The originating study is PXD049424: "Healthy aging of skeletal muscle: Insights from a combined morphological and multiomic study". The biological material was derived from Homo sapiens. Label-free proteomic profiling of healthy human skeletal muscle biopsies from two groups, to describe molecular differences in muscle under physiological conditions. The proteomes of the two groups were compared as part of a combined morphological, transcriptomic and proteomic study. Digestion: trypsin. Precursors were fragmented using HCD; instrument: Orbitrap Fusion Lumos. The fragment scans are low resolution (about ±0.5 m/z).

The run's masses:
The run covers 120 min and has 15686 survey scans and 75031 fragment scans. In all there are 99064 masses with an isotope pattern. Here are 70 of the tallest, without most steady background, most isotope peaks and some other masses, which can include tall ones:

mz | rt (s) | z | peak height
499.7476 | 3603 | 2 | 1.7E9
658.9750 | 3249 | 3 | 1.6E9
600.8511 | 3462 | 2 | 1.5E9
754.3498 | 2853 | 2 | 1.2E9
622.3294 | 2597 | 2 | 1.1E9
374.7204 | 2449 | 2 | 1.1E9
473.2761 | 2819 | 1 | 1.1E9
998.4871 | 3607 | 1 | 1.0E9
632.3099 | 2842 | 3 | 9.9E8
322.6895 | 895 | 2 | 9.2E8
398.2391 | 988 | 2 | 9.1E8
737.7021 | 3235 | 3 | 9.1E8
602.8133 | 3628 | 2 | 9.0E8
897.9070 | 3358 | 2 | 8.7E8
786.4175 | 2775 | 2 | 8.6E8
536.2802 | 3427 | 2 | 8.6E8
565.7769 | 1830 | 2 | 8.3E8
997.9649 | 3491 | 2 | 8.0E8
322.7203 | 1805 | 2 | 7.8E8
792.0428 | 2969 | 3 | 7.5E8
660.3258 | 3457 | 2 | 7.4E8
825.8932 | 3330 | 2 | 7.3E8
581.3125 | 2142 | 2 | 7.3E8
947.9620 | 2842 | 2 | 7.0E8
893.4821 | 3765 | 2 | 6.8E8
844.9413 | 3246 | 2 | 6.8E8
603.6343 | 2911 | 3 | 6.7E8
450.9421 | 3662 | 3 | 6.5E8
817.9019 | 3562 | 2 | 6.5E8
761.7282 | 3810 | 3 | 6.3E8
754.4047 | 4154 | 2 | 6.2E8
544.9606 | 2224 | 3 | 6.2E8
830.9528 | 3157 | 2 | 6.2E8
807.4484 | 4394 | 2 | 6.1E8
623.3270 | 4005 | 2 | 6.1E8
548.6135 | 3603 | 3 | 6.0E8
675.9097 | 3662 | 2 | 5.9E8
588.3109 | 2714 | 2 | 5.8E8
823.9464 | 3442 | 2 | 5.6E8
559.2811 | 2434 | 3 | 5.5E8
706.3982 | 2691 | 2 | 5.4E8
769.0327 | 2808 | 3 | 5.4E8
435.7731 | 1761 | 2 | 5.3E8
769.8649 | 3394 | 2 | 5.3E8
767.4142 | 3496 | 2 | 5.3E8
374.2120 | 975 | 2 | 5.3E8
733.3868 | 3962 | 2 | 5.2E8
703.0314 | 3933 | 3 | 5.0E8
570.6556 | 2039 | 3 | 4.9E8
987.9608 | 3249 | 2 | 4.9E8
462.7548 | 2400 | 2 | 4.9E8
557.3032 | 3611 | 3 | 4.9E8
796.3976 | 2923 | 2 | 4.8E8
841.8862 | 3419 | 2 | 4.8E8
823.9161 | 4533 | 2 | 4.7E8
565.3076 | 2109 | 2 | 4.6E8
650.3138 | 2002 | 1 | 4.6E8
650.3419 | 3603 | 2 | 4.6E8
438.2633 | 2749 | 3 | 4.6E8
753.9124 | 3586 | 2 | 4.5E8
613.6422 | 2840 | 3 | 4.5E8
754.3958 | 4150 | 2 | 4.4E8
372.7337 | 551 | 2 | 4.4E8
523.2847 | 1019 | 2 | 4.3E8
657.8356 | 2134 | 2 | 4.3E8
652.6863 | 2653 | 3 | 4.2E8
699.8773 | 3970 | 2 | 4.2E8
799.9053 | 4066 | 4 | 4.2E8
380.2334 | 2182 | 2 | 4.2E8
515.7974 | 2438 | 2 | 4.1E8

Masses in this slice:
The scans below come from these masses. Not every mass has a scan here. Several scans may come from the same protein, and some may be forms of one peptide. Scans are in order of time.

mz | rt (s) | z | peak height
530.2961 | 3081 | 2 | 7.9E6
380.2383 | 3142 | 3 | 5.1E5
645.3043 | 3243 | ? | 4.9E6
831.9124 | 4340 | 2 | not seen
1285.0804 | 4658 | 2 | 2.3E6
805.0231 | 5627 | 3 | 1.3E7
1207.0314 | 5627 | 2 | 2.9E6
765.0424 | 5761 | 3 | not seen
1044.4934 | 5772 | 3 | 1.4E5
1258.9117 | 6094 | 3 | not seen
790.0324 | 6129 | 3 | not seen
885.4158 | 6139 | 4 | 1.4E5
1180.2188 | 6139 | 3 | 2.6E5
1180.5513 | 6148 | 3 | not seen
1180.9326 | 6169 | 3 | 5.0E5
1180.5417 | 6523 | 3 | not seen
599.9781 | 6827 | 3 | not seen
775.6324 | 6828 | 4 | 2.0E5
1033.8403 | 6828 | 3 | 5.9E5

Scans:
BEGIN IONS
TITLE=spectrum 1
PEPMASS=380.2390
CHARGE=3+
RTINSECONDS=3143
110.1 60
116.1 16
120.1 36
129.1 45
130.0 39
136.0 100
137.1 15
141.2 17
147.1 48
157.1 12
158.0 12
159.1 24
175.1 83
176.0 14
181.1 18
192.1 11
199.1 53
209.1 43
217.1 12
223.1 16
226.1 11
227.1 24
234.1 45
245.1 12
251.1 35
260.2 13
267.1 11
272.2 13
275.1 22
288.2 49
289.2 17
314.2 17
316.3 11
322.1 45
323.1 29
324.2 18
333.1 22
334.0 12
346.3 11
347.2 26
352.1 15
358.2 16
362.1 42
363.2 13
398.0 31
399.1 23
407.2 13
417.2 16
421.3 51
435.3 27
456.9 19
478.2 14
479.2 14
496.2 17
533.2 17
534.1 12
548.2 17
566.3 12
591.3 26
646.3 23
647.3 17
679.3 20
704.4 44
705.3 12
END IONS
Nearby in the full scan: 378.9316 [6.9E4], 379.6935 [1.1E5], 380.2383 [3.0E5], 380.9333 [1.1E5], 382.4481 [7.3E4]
Fragment assignments: 147.1: y1; 234.1: y2; 347.2: y3; 478.2: y4; 591.3: y5; 704.4: y6; 421.3: y7++; 456.9: y8++; 227.1: b2; 435.3: b4; 548.2: b5; 129.1: y1-H2O; 217.1: y2-NH3; 199.1: a2; 110.1: H immonium; 705.3: y6 isotope
Sequence: LLAHLLMLSK
Chance of being right: 0.99

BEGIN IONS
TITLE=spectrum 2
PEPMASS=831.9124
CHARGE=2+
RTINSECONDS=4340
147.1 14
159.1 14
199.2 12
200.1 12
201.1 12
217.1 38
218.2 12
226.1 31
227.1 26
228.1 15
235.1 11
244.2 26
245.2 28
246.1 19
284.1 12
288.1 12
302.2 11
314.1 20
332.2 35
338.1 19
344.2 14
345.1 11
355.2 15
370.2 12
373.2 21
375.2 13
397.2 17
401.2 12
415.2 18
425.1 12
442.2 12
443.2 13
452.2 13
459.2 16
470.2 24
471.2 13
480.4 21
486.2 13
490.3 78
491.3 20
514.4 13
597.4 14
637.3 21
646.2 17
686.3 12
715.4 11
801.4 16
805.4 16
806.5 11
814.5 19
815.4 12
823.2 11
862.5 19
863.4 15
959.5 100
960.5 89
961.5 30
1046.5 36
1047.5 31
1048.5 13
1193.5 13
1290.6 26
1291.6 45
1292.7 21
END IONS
Fragment assignments: 147.1: y1; 246.1: y2; 490.3: y4; 637.3: y5; 805.4: y7; 862.5: y8; 959.5: y9; 480.4: y9++; 1046.5: y10; 1193.5: y11; 597.4: y11++; 1290.6: y12; 244.2: b2; 373.2: b3; 470.2: b4; 801.4: b7; 375.2: y3-H2O; 226.1: b2-H2O; 355.2: b3-H2O; 452.2: b4-H2O; 686.3: b6-H2O; 442.2: a4; 491.3: y4 isotope
Sequence: ENEPFSPGPAFPFVK
Chance of being right: 0.99

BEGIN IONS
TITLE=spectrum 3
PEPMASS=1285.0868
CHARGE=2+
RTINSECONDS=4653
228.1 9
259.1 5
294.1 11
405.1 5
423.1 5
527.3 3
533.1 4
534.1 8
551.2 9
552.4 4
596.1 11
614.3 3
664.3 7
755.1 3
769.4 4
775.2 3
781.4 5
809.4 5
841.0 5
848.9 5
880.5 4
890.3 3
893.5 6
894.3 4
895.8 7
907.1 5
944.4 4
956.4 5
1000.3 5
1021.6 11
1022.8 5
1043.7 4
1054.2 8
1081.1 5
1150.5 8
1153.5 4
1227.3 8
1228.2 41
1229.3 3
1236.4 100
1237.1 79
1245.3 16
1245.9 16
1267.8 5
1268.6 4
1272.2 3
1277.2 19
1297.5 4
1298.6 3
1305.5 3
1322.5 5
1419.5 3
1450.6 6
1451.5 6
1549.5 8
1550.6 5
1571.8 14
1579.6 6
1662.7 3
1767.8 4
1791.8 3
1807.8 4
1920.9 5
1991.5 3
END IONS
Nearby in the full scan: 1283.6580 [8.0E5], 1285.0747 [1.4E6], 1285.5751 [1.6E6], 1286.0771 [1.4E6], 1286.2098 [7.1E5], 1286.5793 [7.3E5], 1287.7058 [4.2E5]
Fragment assignments: 294.1: y2; 423.1: y3; 551.2: y4; 664.3: y5; 893.5: y7; 1021.6: y8; 1150.5: y9; 1297.5: y10; 1662.7: y13; 228.1: b2; 527.3: b6; 1054.2: b10; 1419.5: b13; 405.1: y3-H2O; 534.1: y4-NH3; 596.1: b7-H3PO4; 809.4: b9-H3PO4; 890.3: b9-NH3; 956.4: b10-H3PO4; 1450.6: b14-H3PO4; 1807.8: b17-H3PO4; 1920.9: b18-H3PO4; 1236.4: precursor-H3PO4++; 552.4: y4 isotope; 1298.6: y10 isotope; 1451.5: b14-H3PO4 isotope
Sequence: RAGGANS[Phospho]NVFSMFEQTQIQEFK
Chance of being right: 0.80
Not ruled out: anything else, 0.20

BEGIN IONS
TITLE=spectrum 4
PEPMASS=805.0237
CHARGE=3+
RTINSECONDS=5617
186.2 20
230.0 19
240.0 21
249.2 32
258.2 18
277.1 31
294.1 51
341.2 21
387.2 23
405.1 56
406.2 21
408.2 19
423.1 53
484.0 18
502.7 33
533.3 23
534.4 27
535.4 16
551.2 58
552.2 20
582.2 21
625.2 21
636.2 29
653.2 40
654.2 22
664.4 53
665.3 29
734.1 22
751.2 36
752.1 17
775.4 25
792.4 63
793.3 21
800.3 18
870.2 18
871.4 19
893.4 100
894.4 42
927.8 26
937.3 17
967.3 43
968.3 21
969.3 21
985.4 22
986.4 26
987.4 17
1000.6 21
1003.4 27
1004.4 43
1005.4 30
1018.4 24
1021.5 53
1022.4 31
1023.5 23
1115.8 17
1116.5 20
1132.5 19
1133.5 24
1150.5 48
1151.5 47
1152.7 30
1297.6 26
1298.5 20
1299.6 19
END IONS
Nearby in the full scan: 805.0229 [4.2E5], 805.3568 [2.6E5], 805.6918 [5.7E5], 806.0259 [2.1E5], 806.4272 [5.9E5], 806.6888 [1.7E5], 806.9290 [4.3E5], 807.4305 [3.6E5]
Fragment assignments: 294.1: y2; 423.1: y3; 551.2: y4; 664.4: y5; 792.4: y6; 893.4: y7; 1021.5: y8; 1150.5: y9; 1297.6: y10; 751.2: b8; 985.4: b10; 1116.5: b11; 277.1: y2-NH3; 405.1: y3-H2O; 533.3: y4-H2O; 1003.4: y8-H2O; 1132.5: y9-H2O; 1133.5: y9-NH3; 653.2: b8-H3PO4; 734.1: b8-NH3; 800.3: b9-H3PO4; 967.3: b10-H2O; 1018.4: b11-H3PO4; 186.2: b5++ or b3; 552.2: y4 isotope; 654.2: b8-H3PO4 isotope; 665.3: y5 isotope; 752.1: b8 isotope; 793.3: y6 isotope; 894.4: y7 isotope; 968.3: b10-H2O isotope; 1022.4: y8 isotope; 1298.5: y10 isotope
Sequence: AGGANS[Phospho]NVFSMFEQTQIQEFK
Chance of being right: 0.85
Not ruled out: AGGANSNVFS[Phospho]MFEQTQIQEFK, 0.10

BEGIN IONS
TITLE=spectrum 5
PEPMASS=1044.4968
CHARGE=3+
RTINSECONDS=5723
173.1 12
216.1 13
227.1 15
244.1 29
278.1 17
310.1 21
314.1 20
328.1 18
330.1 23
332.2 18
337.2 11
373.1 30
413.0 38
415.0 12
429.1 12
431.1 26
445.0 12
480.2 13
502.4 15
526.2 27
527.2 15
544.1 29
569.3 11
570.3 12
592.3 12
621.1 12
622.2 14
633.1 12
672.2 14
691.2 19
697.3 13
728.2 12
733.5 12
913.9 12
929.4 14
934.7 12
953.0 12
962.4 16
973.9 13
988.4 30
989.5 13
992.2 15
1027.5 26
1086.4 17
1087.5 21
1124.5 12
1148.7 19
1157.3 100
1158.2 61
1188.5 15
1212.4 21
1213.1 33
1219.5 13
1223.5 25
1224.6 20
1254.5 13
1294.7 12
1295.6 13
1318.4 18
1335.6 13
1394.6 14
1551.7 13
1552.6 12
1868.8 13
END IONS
Fragment assignments: 480.2: y4; 314.1: y5++; 988.4: y8; 1087.5: y9; 1188.5: y10; 1335.6: y11; 244.1: b2; 373.1: b3; 1318.4: b11; 227.1: b2-NH3; 1551.7: b14-H2O; 216.1: a2; 962.4: a8; 1219.5: a10; 989.5: y8 isotope; 1552.6: b14-H2O isotope
Sequence: NEEIDEM[Oxidation]IKEAPGPINFTVFLTM[Oxidation]FGEK
Chance of being right: 0.90

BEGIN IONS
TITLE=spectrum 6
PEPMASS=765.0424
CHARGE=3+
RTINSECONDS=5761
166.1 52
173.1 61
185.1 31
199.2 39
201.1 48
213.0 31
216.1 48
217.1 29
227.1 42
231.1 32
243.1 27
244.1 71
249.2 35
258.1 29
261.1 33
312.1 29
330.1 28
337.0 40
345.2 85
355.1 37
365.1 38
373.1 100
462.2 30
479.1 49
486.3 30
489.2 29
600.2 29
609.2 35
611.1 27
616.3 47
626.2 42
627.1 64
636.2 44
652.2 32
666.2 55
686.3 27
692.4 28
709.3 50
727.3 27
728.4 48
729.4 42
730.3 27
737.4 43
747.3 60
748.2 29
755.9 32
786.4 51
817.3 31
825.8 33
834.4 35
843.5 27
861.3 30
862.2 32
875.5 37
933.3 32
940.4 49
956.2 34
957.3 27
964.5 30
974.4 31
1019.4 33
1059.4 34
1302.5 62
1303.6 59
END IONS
Fragment assignments: 166.1: y1; 244.1: b2; 373.1: b3; 861.3: b7; 974.4: b8; 616.3: b10++; 1302.5: b11; 834.4: b15++; 964.5: b17++; 216.1: a2; 345.2: a3; 1303.6: b11 isotope
Sequence: NEEIDEMIKEAPGPINFTVF
Chance of being right: 0.99

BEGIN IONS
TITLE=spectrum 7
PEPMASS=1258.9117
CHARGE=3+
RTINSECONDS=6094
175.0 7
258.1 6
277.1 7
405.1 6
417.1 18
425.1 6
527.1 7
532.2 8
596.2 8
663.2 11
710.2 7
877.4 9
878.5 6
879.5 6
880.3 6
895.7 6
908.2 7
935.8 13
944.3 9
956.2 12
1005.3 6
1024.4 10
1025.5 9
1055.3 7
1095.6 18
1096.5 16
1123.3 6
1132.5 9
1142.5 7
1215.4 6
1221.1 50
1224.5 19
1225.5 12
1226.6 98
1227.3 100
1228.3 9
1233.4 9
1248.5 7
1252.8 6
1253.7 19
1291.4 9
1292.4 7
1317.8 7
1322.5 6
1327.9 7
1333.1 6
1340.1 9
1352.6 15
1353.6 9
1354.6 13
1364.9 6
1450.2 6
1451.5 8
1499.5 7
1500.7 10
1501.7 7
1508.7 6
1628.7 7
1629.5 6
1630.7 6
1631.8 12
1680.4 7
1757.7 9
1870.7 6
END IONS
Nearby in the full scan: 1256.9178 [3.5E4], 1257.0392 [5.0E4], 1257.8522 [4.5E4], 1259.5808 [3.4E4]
Fragment assignments: 175.0: y1; 417.1: y3; 532.2: y4; 663.2: y5; 877.4: y7; 1024.4: y8; 1095.6: y9; 1224.5: y10; 1352.6: y11; 1499.5: y12; 1628.7: y13; 935.8: y15++; 1317.8: y21++; 527.1: b6; 596.2: b7-H3PO4; 1123.3: b11-H2O; 944.3: b17-H2O++; 1227.3: b22-H3PO4++; 1291.4: b23-H3PO4++; 1451.5: b26-H3PO4++; 1630.7: b29-H3PO4++; 1226.6: precursor-H3PO4+++; 1252.8: precursor-H2O+++; 878.5: y7 isotope; 1096.5: y9 isotope; 1225.5: y10 isotope; 1353.6: y11 isotope; 1629.5: y13 isotope
Sequence: RAGGANS[Phospho]NVFSMFEQTQIQEFKEAFTIMDQNR
Chance of being right: 0.75
Not ruled out: RAGGANSNVFS[Phospho]MFEQTQIQEFKEAFTIMDQNR, 0.10; anything else, 0.15

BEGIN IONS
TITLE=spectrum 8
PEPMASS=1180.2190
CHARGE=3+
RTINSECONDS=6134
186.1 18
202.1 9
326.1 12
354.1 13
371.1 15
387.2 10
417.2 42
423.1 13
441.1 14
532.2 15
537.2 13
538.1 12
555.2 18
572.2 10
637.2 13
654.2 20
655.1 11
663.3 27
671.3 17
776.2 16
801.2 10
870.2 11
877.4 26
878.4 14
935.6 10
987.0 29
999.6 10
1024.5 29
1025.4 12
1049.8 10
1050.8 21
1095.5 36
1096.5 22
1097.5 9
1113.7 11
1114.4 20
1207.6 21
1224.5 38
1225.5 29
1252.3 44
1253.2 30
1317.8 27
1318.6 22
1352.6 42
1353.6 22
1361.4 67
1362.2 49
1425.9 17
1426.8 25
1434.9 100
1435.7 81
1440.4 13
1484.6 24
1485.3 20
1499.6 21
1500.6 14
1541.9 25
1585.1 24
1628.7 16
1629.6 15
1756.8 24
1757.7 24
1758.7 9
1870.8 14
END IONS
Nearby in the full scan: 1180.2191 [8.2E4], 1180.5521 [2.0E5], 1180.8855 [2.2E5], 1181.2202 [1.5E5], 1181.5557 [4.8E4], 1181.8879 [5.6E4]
Fragment assignments: 417.2: y3; 532.2: y4; 663.3: y5; 776.2: y6; 877.4: y7; 1024.5: y8; 1095.5: y9; 1224.5: y10; 1352.6: y11; 1499.6: y12; 1628.7: y13; 1756.8: y14; 935.6: y15++; 999.6: y16++; 1049.8: y17++; 1114.4: y18++; 1252.3: y20++; 1317.8: y21++; 1361.4: y22++; 1434.9: y23++; 1484.6: y24++; 1585.1: y26++; 186.1: b3; 371.1: b5; 572.2: b7; 671.3: b8; 1207.6: y10-NH3; 354.1: b5-NH3; 441.1: b6-NH3; 555.2: b7-NH3; 654.2: b8-NH3; 801.2: b9-NH3; 655.1: b8-NH3 isotope; 878.4: y7 isotope; 1025.4: y8 isotope; 1096.5: y9 isotope; 1225.5: y10 isotope; 1353.6: y11 isotope; 1500.6: y12 isotope; 1629.6: y13 isotope; 1757.7: y14 isotope
Sequence: AGGANSNVFSMFEQTQIQEFKEAFTIMDQNR
Chance of being right: 0.99

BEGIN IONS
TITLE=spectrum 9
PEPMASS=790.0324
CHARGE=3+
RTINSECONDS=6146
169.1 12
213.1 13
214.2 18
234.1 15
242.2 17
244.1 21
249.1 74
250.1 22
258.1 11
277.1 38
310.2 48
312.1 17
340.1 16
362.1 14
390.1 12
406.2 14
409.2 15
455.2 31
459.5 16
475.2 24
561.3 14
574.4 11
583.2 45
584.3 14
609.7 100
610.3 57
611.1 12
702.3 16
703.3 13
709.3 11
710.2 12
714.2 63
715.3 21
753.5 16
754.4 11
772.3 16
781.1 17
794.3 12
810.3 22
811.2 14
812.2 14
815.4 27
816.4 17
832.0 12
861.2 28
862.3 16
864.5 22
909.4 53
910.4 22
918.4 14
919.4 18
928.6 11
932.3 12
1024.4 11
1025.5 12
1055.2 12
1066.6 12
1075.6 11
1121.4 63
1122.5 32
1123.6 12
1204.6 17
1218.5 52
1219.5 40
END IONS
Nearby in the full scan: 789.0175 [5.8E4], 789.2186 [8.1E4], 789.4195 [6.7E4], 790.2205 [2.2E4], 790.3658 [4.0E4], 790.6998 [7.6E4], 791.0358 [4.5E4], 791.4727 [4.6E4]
Fragment assignments: 310.2: y2; 213.1: y3++; 709.3: y6; 810.3: y7; 909.4: y8; 1024.4: y9; 1121.4: y10; 561.3: y10++; 1218.5: y11; 609.7: y11++; 583.2: b5; 714.2: b6; 861.2: b7; 932.3: b8; 340.1: b3-H2O; 455.2: b4 or y8++; 584.3: b5 isotope; 715.3: b6 isotope; 811.2: y7 isotope; 862.3: b7 isotope; 910.4: y8 isotope; 1122.5: y10 isotope; 1219.5: y11 isotope
Sequence: EEVD[Dehydrated]QMFAAFPPDVTGNLDYK
Chance of being right: 0.45
Not ruled out: E[Dehydrated]EVDQMFAAFPPDVTGNLDYK, 0.10; EE[Dehydrated]VDQMFAAFPPDVTGNLDYK, 0.10; anything else, 0.35

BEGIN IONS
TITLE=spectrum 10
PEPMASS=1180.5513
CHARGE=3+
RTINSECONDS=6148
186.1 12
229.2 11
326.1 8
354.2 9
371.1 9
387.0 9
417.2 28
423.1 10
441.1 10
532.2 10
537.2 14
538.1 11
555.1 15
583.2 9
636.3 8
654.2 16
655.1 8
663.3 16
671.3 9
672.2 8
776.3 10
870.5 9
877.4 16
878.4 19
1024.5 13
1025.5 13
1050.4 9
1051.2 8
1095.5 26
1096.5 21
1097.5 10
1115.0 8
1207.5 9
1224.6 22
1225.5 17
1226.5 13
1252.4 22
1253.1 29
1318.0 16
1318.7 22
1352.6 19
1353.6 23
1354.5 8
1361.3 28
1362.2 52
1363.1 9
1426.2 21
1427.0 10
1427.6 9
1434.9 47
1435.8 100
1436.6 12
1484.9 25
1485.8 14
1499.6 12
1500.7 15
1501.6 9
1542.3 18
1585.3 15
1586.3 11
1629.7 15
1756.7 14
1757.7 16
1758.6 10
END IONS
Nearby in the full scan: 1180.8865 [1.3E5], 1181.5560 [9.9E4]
Fragment assignments: 417.2: y3; 532.2: y4; 663.3: y5; 776.3: y6; 877.4: y7; 1024.5: y8; 1095.5: y9; 1224.6: y10; 1352.6: y11; 1499.6: y12; 1756.7: y14; 1050.4: y17++; 1252.4: y20++; 1318.0: y21++; 1361.3: y22++; 1434.9: y23++; 186.1: b3; 371.1: b5; 671.3: b8; 1207.5: y10-NH3; 354.2: b5-NH3; 441.1: b6-NH3; 555.1: b7-NH3; 654.2: b8-NH3; 229.2: a4; 655.1: b8-NH3 isotope; 1096.5: y9 isotope; 1225.5: y10 isotope; 1757.7: y14 isotope
Sequence: AGGANSNVFSMFEQTQIQEFKEAFTIMDQNR via the M+1 peak
Chance of being right: 0.45
Not ruled out: AGGANSNVFSMFEQTQ[Deamidated]IQEFKEAFTIMDQNR, 0.10; AGGANSNVFSMFEQTQIQ[Deamidated]EFKEAFTIMDQNR, 0.10; AGGANSNVFSMFEQ[Deamidated]TQIQEFKEAFTIMDQNR, 0.05; anything else, 0.30

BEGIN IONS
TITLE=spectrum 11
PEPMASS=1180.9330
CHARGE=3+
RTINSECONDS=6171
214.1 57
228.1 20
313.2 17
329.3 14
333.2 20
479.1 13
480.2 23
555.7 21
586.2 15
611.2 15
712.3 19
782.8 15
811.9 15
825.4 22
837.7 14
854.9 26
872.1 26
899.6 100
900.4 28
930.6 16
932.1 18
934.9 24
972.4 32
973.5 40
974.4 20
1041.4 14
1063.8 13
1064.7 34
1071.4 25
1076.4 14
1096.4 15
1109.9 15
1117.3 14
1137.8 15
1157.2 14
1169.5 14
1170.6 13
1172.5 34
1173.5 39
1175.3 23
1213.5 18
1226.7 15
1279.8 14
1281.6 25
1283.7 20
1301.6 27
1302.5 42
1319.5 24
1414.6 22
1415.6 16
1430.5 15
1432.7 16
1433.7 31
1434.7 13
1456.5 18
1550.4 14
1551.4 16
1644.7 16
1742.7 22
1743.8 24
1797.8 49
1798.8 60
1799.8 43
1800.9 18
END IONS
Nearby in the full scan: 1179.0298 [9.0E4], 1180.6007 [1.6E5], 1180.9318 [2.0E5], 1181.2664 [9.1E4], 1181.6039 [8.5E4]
Fragment assignments: 333.2: y3; 480.2: y4; 611.2: y5; 712.3: y6; 825.4: y7; 972.4: y8; 1071.4: y9; 1172.5: y10; 1319.5: y11; 1433.7: y12; 1797.8: y16; 899.6: y16++; 934.9: y17++; 1550.4: y27++; 214.1: b2; 313.2: b3; 1041.4: b9; 586.2: b10++; 1301.6: b11; 1414.6: b12; 1742.7: b15; 872.1: b15++; 1434.7: y12 isotope; 1743.8: b15 isotope; 1798.8: y16 isotope
Sequence: VNVKNEEIDEMIKEAPGPINFTVFLTMFGEK via the M+1 peak
Chance of being right: 0.90

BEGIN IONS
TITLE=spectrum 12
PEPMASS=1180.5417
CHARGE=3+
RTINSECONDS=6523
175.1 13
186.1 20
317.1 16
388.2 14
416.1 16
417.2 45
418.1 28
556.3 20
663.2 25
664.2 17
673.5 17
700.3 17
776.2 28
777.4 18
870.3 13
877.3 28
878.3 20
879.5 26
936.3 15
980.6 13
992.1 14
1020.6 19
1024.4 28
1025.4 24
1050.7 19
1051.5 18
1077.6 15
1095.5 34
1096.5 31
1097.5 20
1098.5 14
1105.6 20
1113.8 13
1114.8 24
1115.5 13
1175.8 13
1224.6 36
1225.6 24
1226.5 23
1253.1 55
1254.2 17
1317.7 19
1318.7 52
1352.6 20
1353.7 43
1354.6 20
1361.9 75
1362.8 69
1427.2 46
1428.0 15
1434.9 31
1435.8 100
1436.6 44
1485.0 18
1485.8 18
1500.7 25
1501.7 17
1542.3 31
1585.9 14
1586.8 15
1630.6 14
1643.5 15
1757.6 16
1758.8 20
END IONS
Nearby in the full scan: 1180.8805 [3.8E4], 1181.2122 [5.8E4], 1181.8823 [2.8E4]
Against scan 8, the neutral mass is about 0.97 Da heavier. Shared peaks include that scan's b3, y18++, y23++ and y24++.
Fragment assignments: 175.1: y1; 1353.7: y11; 1500.7: y12; 1757.6: y14; 936.3: y15++; 1050.7: y17++; 1114.8: y18++; 1361.9: y22++; 1434.9: y23++; 1485.0: y24++; 1095.5: y27+++; 186.1: b3; 1020.6: b19++; 1105.6: y18-H2O++; 1352.6: y22-H2O++; 877.3: a10; 879.5: y14++ or y21+++; 1354.6: y11 isotope; 1501.7: y12 isotope; 1758.8: y14 isotope
Sequence: AGGANSNVFSMFEQTQIQEFKEAFTIMDQN[Deamidated]R
Chance of being right: 0.55
Not ruled out: AGGANSNVFSMFEQTQIQEFKEAFTIMDQ[Deamidated]NR, 0.30; AGGANSNVFSMFEQTQIQ[Deamidated]EFKEAFTIMDQNR, 0.05

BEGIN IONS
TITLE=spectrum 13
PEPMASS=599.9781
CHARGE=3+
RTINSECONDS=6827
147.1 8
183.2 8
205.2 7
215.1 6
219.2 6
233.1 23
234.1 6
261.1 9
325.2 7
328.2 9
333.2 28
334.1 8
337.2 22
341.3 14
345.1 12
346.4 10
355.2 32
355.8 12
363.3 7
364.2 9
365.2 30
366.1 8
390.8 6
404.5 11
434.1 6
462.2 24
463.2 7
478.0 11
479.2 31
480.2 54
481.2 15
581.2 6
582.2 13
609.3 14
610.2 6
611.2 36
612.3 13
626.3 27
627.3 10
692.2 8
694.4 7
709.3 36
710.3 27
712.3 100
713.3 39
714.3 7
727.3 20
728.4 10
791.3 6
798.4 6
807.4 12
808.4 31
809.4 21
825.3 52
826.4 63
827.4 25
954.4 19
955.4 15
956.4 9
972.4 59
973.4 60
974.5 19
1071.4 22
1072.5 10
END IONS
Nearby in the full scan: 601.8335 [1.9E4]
Fragment assignments: 147.1: y1; 333.2: y3; 480.2: y4; 611.2: y5; 712.3: y6; 825.3: y7; 972.4: y8; 1071.4: y9; 365.2: b4; 183.2: b4++; 479.2: b5; 626.3: b6; 727.3: b7; 973.4: b9; 694.4: y6-H2O; 807.4: y7-H2O; 954.4: y8-H2O; 609.3: b6-NH3; 709.3: b7-H2O; 337.2: a4; 462.2: b5-NH3 or y4-H2O; 808.4: y7-NH3 or b8-H2O; 826.4: b8 or b15++; 366.1: b4 isotope; 481.2: y4 isotope; 610.2: b6-NH3 isotope; 612.3: y5 isotope; 627.3: b6 isotope; 713.3: y6 isotope; 728.4: b7 isotope; 955.4: y8-H2O isotope; 974.5: b9 isotope; 1072.5: y9 isotope
Sequence: PGPINFTVFLTMFGEK
Chance of being right: 0.99

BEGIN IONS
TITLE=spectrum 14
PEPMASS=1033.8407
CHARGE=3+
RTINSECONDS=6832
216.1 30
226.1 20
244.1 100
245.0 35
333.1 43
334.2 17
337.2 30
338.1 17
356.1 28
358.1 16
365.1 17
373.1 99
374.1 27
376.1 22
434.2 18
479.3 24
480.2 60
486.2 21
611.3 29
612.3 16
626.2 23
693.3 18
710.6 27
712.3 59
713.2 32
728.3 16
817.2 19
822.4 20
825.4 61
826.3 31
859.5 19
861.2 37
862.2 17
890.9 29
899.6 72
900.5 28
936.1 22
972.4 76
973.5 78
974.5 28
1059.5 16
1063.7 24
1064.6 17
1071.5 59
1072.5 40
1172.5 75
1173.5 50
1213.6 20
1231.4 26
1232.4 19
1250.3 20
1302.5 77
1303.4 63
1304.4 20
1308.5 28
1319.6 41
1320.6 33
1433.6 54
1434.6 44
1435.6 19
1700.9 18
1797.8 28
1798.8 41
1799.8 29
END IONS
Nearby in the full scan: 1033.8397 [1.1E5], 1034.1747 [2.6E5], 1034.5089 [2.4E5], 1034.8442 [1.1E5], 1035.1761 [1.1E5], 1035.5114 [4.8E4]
Against scan 5, this peptide measures about 31.97 Da lighter. Shared peaks include that scan's b2, b3 and y4.
Fragment assignments: 333.1: y3; 480.2: y4; 611.3: y5; 712.3: y6; 825.4: y7; 972.4: y8; 1071.5: y9; 1172.5: y10; 1319.6: y11; 1433.6: y12; 822.4: y14++; 1700.9: y15; 1797.8: y16; 899.6: y16++; 1063.7: y19++; 1250.3: y22++; 244.1: b2; 373.1: b3; 486.2: b4; 861.2: b7; 1231.4: b10; 1302.5: b11; 356.1: b3-NH3; 216.1: a2; 374.1: b3 isotope; 713.2: y6 isotope; 826.3: y7 isotope; 862.2: b7 isotope; 1072.5: y9 isotope; 1173.5: y10 isotope; 1232.4: b10 isotope; 1303.4: b11 isotope; 1320.6: y11 isotope; 1434.6: y12 isotope
Sequence: NEEIDEMIKEAPGPINFTVFLTMFGEK
Chance of being right: 0.99

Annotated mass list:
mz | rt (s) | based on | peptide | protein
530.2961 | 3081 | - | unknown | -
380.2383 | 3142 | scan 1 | LLAHLLMLSK | SESN1
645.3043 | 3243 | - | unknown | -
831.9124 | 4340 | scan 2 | ENEPFSPGPAFPFVK | NT5C1A
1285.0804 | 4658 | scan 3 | RAGGANS[Phospho]NVFSMFEQTQIQEFK (uncertain) | MYL2, if the peptide is right
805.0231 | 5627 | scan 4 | AGGANS[Phospho]NVFSMFEQTQIQEFK (site uncertain) | MYL2
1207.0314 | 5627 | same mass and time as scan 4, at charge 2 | AGGANS[Phospho]NVFSMFEQTQIQEFK (site uncertain) | MYL2
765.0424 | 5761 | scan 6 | NEEIDEMIKEAPGPINFTVF | MYL2
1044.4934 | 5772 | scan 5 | NEEIDEM[Oxidation]IKEAPGPINFTVFLTM[Oxidation]FGEK | MYL2
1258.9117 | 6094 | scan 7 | RAGGANS[Phospho]NVFSMFEQTQIQEFKEAFTIMDQNR (site uncertain) | MYL2
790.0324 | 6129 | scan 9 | EEVD[Dehydrated]QMFAAFPPDVTGNLDYK (only a guess) | MYL2, if the peptide is right
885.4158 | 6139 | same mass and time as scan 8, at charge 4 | AGGANSNVFSMFEQTQIQEFKEAFTIMDQNR | MYL2
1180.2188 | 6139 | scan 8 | AGGANSNVFSMFEQTQIQEFKEAFTIMDQNR | MYL2
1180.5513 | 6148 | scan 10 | AGGANSNVFSMFEQTQIQEFKEAFTIMDQNR via the M+1 peak (only a guess) | MYL2, if the peptide is right
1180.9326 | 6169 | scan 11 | VNVKNEEIDEMIKEAPGPINFTVFLTMFGEK via the M+1 peak | MYL2
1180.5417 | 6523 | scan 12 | AGGANSNVFSMFEQTQIQEFKEAFTIMDQN[Deamidated]R (site uncertain) | MYL2
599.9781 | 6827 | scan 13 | PGPINFTVFLTMFGEK | MYL2 (or a close relative)
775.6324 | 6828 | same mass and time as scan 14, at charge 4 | NEEIDEMIKEAPGPINFTVFLTMFGEK | MYL2
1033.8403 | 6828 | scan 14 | NEEIDEMIKEAPGPINFTVFLTMFGEK | MYL2

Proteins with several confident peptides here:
- Scans 4, 5, 6, 7, 8, 11, 12, 13 and 14: 7 peptides of Myosin regulatory light chain 2, ventricular/cardiac muscle isoform (MYL2, P10916). These scans cover residues 9-40 and 59-89 of its 166 residues. 1 of the peptides could also come from a close relative. Scans 3, 9 and 10 may belong here too.